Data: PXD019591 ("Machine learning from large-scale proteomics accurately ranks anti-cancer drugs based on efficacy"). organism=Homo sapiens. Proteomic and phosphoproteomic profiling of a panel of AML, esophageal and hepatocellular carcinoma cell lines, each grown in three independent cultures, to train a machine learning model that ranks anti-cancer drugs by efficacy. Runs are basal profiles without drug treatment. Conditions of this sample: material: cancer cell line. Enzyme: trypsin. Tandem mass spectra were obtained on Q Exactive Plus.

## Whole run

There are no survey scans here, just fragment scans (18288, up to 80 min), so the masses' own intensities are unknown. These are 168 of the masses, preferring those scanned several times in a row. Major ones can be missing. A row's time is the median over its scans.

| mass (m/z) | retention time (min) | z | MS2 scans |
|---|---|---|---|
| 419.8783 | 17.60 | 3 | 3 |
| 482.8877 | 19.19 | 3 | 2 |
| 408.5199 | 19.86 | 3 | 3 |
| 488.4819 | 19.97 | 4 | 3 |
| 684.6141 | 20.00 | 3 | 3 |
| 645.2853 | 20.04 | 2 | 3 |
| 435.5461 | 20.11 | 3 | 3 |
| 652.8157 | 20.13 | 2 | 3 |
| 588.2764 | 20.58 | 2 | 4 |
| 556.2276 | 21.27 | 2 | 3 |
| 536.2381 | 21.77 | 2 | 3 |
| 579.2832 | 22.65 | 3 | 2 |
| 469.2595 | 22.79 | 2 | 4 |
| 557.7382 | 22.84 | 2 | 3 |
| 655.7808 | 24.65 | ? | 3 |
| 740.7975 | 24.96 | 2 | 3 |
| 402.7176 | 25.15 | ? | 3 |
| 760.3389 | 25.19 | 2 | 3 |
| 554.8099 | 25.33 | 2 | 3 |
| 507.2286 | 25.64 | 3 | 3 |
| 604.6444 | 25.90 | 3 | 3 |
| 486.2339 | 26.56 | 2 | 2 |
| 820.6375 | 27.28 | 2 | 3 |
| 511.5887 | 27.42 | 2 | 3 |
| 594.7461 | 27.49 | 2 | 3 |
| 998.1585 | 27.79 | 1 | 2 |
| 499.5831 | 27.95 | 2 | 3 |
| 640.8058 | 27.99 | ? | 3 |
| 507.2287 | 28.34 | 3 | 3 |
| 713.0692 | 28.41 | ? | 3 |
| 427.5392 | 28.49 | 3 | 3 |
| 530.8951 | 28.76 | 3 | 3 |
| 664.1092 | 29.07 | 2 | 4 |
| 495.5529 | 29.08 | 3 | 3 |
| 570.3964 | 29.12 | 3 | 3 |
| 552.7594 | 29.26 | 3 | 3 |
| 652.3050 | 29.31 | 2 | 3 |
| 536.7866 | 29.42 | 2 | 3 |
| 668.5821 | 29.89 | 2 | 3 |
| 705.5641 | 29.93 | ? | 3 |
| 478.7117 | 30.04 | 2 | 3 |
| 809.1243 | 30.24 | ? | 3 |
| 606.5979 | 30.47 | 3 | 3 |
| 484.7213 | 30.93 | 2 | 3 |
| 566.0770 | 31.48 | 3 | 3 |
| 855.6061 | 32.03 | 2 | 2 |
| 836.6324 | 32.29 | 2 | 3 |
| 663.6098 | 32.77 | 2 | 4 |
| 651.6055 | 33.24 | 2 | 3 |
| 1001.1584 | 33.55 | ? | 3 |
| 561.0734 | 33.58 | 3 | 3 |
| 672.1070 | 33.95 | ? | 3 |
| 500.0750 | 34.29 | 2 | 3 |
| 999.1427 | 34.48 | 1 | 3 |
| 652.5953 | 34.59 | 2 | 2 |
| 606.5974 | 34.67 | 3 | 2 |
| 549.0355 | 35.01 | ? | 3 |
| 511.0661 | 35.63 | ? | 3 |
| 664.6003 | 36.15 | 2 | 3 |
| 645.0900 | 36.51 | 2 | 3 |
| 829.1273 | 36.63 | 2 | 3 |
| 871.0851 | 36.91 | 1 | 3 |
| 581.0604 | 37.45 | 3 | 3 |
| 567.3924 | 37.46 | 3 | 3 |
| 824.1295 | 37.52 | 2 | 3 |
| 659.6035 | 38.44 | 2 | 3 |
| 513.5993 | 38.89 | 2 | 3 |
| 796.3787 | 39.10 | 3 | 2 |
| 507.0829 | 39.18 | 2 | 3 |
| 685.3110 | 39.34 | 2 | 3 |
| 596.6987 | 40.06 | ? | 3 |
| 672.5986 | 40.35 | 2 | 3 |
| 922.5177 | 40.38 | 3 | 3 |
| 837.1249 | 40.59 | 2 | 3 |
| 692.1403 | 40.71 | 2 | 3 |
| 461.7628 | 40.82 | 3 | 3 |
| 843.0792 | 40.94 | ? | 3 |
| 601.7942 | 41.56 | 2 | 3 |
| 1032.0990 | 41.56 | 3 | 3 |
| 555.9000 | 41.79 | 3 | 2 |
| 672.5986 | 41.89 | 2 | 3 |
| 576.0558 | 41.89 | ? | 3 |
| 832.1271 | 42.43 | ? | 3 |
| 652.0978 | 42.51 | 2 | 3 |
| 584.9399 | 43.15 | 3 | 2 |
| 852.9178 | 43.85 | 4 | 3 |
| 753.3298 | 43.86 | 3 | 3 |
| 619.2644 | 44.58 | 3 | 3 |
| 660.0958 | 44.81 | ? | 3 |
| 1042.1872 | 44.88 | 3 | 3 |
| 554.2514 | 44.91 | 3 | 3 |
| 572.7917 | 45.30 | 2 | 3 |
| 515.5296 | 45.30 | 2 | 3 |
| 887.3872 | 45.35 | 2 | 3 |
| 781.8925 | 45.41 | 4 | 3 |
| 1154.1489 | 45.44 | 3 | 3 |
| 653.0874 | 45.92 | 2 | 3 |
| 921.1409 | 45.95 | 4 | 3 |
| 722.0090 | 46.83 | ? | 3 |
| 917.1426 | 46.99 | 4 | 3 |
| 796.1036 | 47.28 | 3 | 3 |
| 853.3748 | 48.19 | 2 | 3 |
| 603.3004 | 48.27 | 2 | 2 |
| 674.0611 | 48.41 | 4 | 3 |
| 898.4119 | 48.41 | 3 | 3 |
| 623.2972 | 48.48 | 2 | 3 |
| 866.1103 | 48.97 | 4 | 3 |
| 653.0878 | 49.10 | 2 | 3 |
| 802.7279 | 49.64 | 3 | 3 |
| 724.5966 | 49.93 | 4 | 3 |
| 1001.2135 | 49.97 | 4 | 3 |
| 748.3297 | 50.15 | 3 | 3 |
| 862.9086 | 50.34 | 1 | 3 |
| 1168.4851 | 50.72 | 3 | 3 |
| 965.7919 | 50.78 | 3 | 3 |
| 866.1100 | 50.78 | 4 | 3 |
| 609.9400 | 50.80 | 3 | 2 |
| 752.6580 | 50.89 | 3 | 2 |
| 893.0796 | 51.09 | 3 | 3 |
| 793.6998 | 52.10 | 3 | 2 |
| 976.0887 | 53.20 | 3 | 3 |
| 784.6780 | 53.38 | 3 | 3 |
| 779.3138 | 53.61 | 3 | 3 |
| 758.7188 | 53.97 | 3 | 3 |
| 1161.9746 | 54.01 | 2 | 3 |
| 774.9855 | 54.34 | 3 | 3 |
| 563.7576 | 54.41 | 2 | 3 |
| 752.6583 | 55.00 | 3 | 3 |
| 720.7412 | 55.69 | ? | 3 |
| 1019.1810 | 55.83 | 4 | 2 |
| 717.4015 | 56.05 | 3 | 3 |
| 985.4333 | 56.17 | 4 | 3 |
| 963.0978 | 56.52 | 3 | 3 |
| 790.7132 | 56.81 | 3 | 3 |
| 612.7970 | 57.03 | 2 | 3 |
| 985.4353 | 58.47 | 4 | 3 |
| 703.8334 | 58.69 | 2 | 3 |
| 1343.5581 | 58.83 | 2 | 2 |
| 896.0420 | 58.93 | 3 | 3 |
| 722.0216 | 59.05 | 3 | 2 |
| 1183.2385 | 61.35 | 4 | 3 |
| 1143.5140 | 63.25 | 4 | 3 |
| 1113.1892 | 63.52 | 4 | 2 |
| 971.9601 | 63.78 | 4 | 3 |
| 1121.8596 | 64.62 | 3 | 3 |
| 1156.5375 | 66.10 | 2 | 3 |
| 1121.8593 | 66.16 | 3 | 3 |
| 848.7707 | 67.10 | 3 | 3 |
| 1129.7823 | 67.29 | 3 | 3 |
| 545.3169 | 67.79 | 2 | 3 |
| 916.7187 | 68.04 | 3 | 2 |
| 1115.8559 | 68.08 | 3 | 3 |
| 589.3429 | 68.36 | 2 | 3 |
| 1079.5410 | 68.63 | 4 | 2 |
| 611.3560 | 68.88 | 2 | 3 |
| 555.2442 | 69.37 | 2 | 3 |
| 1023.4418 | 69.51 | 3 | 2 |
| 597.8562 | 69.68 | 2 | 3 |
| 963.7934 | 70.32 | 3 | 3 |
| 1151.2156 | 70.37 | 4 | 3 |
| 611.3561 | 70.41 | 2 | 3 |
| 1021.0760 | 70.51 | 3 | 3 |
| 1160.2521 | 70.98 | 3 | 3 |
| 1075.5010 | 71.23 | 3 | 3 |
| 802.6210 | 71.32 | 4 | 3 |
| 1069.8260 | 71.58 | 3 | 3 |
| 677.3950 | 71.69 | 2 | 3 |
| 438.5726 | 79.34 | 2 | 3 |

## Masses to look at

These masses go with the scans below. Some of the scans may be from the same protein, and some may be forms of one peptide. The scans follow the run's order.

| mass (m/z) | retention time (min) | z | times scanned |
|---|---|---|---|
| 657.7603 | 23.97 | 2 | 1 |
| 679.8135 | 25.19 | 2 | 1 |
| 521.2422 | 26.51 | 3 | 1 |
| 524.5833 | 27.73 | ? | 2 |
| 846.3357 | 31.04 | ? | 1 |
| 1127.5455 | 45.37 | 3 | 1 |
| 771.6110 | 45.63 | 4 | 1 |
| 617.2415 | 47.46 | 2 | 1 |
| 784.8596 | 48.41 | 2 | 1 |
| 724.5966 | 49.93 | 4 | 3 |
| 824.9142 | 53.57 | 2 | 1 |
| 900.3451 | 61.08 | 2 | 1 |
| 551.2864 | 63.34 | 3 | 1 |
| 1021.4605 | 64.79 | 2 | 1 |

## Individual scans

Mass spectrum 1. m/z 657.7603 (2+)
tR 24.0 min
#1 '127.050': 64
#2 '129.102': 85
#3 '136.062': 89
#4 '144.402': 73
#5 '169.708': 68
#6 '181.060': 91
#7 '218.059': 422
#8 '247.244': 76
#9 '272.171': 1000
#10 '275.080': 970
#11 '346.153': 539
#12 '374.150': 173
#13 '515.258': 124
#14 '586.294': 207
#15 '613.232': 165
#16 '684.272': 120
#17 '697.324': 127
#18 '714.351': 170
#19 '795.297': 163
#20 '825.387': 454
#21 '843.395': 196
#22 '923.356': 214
Suggested sequence: C(+57.02)GGVEQASSS(+79.97)PR (confidence 95%)
Peak labels: 218.059 is b2, 272.171 is y2, 275.080 is b3, 346.153 is a4, 374.150 is b4, 515.258 is y5-H3PO4, 586.294 is y6-H3PO4, 613.232 is y5, 684.272 is y6, 714.351 is y7-H3PO4, 795.297 is y7-NH3, 843.395 is y8-H3PO4, 923.356 is y8-H2O

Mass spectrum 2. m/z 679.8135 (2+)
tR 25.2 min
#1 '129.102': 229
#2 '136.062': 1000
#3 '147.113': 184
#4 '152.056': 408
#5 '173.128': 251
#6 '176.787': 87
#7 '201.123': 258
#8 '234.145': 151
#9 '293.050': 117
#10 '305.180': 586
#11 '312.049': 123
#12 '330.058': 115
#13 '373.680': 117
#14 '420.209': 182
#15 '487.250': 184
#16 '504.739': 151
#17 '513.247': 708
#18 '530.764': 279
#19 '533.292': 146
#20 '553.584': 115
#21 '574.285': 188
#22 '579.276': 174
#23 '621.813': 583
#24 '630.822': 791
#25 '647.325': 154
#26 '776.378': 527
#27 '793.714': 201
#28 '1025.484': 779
Suggested sequence: LSSS(+79.97)KENLDASK (confidence 75%); LSS(+79.97)SKENLDASK (confidence 20%)
The doubt is over which residue is modified.
Peak labels (top candidate): 129.102 is y1-H2O, 147.113 is y1, 173.128 is a2, 201.123 is b2, 234.145 is y2, 305.180 is y3, 420.209 is y4, 487.250 is y9-H3PO4^2, 530.764 is y10-H3PO4^2, 533.292 is y5, 574.285 is y11-H3PO4^2, 630.822 is precursor-H3PO4^2, 776.378 is y7

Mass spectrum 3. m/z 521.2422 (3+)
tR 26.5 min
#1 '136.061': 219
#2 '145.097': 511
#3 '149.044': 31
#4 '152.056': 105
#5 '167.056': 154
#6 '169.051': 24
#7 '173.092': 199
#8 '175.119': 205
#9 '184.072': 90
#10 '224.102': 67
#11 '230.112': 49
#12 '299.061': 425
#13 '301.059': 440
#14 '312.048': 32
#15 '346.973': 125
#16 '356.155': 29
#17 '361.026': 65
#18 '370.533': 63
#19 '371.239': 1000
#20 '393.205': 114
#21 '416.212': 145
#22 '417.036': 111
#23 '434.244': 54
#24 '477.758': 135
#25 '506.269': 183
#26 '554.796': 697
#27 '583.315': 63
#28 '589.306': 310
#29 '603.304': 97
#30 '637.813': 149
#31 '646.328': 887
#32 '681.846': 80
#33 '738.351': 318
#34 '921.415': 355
Suggested sequence: TANS(+79.97)PGSGARPDPVR (confidence 99%)
Peak labels: 145.097 is a2, 173.092 is b2, 175.119 is y1, 356.155 is b4-H3PO4, 371.239 is y3, 434.244 is y8^2, 477.758 is y9^2, 506.269 is y10^2, 554.796 is y11^2, 583.315 is y5, 589.306 is y12-H3PO4^2, 646.328 is y13-H3PO4^2, 681.846 is y14-H3PO4^2

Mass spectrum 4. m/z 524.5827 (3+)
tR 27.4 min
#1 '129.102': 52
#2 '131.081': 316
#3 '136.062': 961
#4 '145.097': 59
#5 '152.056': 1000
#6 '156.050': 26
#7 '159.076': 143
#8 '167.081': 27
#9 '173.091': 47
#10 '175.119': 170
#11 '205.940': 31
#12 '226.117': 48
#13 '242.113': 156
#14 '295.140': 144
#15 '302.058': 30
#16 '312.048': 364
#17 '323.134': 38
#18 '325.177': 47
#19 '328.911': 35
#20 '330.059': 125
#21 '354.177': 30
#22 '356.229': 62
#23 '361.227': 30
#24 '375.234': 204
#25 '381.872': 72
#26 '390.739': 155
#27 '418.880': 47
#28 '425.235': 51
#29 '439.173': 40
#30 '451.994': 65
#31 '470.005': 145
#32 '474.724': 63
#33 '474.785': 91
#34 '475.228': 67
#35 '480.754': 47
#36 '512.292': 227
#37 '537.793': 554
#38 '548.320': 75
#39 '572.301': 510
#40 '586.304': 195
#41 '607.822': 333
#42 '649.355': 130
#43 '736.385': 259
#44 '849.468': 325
Suggested sequence: SATAS(+79.97)PQLSHHSLR (confidence 99%)
Peak labels: 131.081 is a2, 145.097 is int. AT-CO, 159.076 is b2, 173.091 is int. AT, 175.119 is y1, 226.117 is int. PQ, 242.113 is b3-H2O, 325.177 is y5^2, 375.234 is y3, 425.235 is y7^2, 480.754 is y8-NH3^2, 512.292 is y4, 537.793 is y9^2, 572.301 is y10-H3PO4^2, 607.822 is y11-H3PO4^2, 649.355 is y5, 736.385 is y6, 849.468 is y7

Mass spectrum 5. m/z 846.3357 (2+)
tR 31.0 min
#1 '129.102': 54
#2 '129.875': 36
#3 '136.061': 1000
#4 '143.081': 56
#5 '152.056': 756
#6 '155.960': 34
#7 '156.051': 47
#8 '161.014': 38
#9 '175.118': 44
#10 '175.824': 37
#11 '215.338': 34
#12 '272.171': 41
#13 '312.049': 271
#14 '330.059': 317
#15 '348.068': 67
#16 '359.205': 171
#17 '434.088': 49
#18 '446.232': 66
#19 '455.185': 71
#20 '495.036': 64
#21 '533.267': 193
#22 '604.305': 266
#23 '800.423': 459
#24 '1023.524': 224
Suggested sequence: AASSSS(+79.97)PGS(+79.97)PVASSPSR (confidence 40%); AASSS(+79.97)SPGS(+79.97)PVASSPSR (confidence 25%); AAS(+79.97)SSSPGS(+79.97)PVASSPSR (confidence 15%); AASS(+79.97)SSPGS(+79.97)PVASSPSR (confidence 15%)
The doubt is over which residue is modified.
Peak labels (top candidate): 143.081 is b2, 175.118 is y1, 359.205 is y3, 446.232 is y4, 533.267 is y5, 604.305 is y6, 800.423 is y8, 1023.524 is y11-H3PO4

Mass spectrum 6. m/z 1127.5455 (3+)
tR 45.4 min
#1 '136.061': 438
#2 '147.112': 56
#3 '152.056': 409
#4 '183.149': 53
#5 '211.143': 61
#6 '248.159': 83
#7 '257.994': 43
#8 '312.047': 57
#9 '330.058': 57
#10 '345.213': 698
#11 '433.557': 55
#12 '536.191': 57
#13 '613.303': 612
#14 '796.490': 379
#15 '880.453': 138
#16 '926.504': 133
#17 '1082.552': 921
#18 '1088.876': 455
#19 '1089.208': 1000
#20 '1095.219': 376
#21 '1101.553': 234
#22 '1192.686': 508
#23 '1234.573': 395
Suggested sequence: RGAAAADLLSSS(+79.97)PESQHGGTQSPGGGQPLLQPTK (confidence 65%); RGAAAADLLSS(+79.97)SPESQHGGTQSPGGGQPLLQPTK (confidence 15%)
The doubt is over which residue is modified.
Peak labels (top candidate): 147.112 is y1, 183.149 is int. PL-CO, 211.143 is int. PL, 248.159 is y2, 345.213 is y3, 613.303 is b7, 796.490 is y7, 880.453 is y18^2, 926.504 is b10, 1082.552 is b12-H3PO4

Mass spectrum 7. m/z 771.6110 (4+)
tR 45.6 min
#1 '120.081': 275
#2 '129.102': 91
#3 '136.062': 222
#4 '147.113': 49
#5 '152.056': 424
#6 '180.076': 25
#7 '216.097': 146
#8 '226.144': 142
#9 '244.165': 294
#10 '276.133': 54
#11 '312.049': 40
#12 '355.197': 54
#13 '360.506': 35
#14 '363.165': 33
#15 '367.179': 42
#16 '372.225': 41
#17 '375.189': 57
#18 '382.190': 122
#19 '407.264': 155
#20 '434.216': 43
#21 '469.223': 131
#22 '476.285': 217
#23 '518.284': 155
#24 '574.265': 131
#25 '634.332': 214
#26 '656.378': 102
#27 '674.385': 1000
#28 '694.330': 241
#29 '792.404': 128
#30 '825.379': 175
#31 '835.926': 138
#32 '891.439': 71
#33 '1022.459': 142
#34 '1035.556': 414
Suggested sequence: MIHSPQMSQFQSLTHQS(+79.97)PPQQNVQPK (confidence 60%); MIHSPQMSQFQS(+79.97)LTHQSPPQQNVQPK (confidence 15%); MIHSPQMSQFQSLT(+79.97)HQSPPQQNVQPK (confidence 10%)
The doubt is over which residue is modified.
Peak labels (top candidate): 120.081 is Imm-F, 129.102 is y1-H2O, 147.113 is y1, 216.097 is int. SQ, 244.165 is y2, 276.133 is int. QF, 355.197 is y3-NH3, 363.165 is int. SQF, 372.225 is y3, 382.190 is b3, 469.223 is b4, 518.284 is y9^2, 694.330 is b6, 825.379 is b7, 835.926 is y15-H3PO4^2, 1022.459 is b9-H2O, 1035.556 is y9

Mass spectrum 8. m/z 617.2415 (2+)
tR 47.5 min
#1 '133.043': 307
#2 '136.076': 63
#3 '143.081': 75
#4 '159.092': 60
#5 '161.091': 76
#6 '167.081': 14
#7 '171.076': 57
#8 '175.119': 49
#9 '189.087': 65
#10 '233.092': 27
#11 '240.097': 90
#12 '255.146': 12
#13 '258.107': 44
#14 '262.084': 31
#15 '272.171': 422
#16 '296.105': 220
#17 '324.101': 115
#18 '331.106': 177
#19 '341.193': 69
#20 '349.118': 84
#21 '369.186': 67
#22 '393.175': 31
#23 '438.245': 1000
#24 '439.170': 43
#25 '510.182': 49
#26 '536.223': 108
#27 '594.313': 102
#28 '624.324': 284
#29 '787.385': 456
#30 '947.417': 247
Suggested sequence: AADVFMC(+57.02)S(+79.97)PR (confidence 99%)
Peak labels: 133.043 is Imm-C(cam), 143.081 is b2, 175.119 is y1, 240.097 is b3-H2O, 255.146 is y2-NH3, 258.107 is b3, 272.171 is y2, 341.193 is y3-H3PO4, 439.170 is y3

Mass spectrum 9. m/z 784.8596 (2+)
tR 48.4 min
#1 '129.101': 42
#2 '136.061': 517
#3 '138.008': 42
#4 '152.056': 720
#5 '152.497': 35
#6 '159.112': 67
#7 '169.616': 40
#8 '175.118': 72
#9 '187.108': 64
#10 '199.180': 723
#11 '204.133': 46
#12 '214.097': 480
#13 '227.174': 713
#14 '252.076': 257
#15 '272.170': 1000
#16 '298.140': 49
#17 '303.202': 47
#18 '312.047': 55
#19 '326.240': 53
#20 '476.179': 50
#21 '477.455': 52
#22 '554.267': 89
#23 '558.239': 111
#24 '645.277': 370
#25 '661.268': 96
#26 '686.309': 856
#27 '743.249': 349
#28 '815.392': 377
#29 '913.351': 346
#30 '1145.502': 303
Suggested sequence: LLVDSQGLSGC(+57.02)S(+79.97)PR (confidence 98%)
Peak labels: 175.118 is y1, 199.180 is a2, 227.174 is b2, 272.170 is y2, 326.240 is b3, 558.239 is y5-H3PO4, 645.277 is y6-H3PO4, 743.249 is y6, 913.351 is y8, 1145.502 is y11-H3PO4

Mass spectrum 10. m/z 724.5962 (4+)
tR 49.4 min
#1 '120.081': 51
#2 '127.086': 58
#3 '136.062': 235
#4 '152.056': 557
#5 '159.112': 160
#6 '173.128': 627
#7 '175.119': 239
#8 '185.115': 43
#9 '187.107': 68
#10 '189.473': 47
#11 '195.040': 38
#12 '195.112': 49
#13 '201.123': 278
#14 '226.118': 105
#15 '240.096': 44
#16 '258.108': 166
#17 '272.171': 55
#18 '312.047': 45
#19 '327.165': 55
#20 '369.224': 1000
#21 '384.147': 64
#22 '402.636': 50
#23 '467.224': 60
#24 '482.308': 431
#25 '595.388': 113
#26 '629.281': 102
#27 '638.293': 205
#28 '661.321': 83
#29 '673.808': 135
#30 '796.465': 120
Suggested sequence: TVSS(+79.97)PPTS(+79.97)PRPGSAATVSASTSNIIPPR (confidence 15%); TVSS(+79.97)PPTSPRPGSAATVS(+79.97)ASTSNIIPPR (confidence 5%); TVSS(+79.97)PPTSPRPGSAATVSAS(+79.97)TSNIIPPR (confidence 5%); TVS(+79.97)S(+79.97)PPTSPRPGSAATVSASTSNIIPPR (confidence 5%)
The doubt is over which residue is modified.
Peak labels (top candidate): 159.112 is int. VS-CO, 173.128 is a2, 175.119 is y1, 185.115 is y3^2, 187.107 is int. VS, 195.112 is int. PP, 201.123 is b2, 272.171 is y2, 369.224 is y3, 482.308 is y4, 595.388 is y5, 796.465 is y7

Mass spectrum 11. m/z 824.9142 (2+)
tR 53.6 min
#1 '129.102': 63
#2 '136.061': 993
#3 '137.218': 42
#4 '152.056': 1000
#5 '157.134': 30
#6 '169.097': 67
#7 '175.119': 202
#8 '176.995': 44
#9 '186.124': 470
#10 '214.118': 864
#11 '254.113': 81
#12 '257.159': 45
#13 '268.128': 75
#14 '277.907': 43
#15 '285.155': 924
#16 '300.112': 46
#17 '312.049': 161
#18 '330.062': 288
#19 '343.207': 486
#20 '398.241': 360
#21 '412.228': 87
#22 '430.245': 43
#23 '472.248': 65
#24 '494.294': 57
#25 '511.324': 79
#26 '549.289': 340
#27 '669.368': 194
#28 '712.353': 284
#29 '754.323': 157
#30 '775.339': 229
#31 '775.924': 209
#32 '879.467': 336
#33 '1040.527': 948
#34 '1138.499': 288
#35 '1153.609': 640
Suggested sequence: NVALLSQLYHS(+79.97)PAR (confidence 99%)
Peak labels: 169.097 is int. PA, 175.119 is y1, 186.124 is a2, 214.118 is b2, 257.159 is a3, 268.128 is b3-NH3, 285.155 is b3, 343.207 is y3, 398.241 is b4, 412.228 is y4-H3PO4, 494.294 is b5-NH3, 511.324 is b5, 549.289 is y5-H3PO4, 669.368 is y12-H3PO4^2, 712.353 is y6-H3PO4, 775.924 is precursor-H3PO4^2, 1040.527 is y9-H3PO4, 1138.499 is y9, 1153.609 is y10-H3PO4

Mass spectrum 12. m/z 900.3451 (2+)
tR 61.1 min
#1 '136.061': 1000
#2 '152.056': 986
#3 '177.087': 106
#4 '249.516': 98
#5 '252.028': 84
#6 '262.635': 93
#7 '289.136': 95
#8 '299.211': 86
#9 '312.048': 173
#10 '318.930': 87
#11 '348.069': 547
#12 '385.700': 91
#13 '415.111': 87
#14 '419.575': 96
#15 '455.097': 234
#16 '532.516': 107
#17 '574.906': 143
Suggested sequence: KC(+57.02)QTLFGFDS(+79.97)DDESA (confidence 35%); KC(+57.02)QT(+79.97)LFGFDSDDESA (confidence 20%); KC(+57.02)QTLFGFDSDDES(+79.97)A (confidence 5%)
The doubt is over which residue is modified.
Peak labels (top candidate): 177.087 is y2, 289.136 is b2

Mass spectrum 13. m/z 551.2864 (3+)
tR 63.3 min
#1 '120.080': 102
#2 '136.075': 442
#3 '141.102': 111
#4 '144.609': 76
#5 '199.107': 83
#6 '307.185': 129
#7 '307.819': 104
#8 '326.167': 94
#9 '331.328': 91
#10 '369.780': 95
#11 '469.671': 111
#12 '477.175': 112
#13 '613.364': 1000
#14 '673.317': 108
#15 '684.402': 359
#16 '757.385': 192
Suggested sequence: S(+79.97)VVGTPAYLAPEVLR (confidence 30%); SVVGT(+79.97)PAYLAPEVLR (confidence 30%)
The doubt is over which residue is modified.
Peak labels (top candidate): 136.075 is Imm-Y, 199.107 is int. TP, 307.185 is y5^2, 613.364 is y5, 684.402 is y6, 757.385 is b8-H3PO4

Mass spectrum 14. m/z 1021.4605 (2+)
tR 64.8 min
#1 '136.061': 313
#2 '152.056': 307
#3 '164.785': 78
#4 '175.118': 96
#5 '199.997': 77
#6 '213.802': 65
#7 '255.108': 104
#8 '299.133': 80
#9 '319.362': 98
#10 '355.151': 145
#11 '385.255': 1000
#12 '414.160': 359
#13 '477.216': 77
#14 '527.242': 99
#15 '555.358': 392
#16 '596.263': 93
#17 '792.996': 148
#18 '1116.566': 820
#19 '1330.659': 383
Suggested sequence: S(+79.97)TQDLSDVSMDEVGIPLR (confidence 60%); ST(+79.97)QDLSDVSMDEVGIPLR (confidence 20%); STQDLS(+79.97)DVSMDEVGIPLR (confidence 5%)
The doubt is over which residue is modified.
Peak labels (top candidate): 175.118 is y1, 299.133 is b3-H3PO4, 385.255 is y3, 414.160 is b4-H3PO4, 527.242 is b5-H3PO4, 555.358 is y5, 1116.566 is y10, 1330.659 is y12

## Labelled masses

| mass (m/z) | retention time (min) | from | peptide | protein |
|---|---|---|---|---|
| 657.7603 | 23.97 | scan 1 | C(+57.02)GGVEQASSS(+79.97)PR | ZMYM4 |
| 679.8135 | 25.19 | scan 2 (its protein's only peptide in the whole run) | LSSS(+79.97)KENLDASK (site uncertain) | USP32 (rests on one peptide) |
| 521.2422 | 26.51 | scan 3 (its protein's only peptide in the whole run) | TANS(+79.97)PGSGARPDPVR | DDX10 (rests on one peptide) |
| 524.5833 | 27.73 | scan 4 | SATAS(+79.97)PQLSHHSLR | a variant or close relative of SORBS1 |
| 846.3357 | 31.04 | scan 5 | AASSSS(+79.97)PGS(+79.97)PVASSPSR (site uncertain) | GBF1 (or a close relative) |
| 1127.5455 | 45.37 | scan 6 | RGAAAADLLSSS(+79.97)PESQHGGTQSPGGGQPLLQPTK (site uncertain) | PTPN23 |
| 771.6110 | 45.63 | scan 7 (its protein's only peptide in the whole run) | MIHSPQMSQFQSLTHQS(+79.97)PPQQNVQPK (site uncertain) | BRD4 (rests on one peptide) |
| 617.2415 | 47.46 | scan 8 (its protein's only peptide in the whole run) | AADVFMC(+57.02)S(+79.97)PR | MLXIP (rests on one peptide) |
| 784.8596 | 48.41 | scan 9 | LLVDSQGLSGC(+57.02)S(+79.97)PR | SASH1 |
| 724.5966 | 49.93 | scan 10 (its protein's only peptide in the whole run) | TVSS(+79.97)PPTS(+79.97)PRPGSAATVSASTSNIIPPR (only a guess) | SRP72, if the peptide is right (rests on one peptide) |
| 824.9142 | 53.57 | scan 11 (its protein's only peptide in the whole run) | NVALLSQLYHS(+79.97)PAR | ELAVL1 (rests on one peptide) |
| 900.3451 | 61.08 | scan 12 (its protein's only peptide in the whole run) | KC(+57.02)QTLFGFDS(+79.97)DDESA (only a guess) | ZNF654, if the peptide is right (rests on one peptide) |
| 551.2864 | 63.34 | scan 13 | S(+79.97)VVGTPAYLAPEVLR (only a guess) | PRKD1 (or a close relative), if the peptide is right |
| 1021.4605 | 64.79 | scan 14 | S(+79.97)TQDLSDVSMDEVGIPLR (site uncertain) | SORBS1 |

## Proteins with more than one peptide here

- Scans 4 and 14: 2 peptides of Sorbin and SH3 domain-containing protein 1 (SORBS1, Q9BX66) or of its close relatives.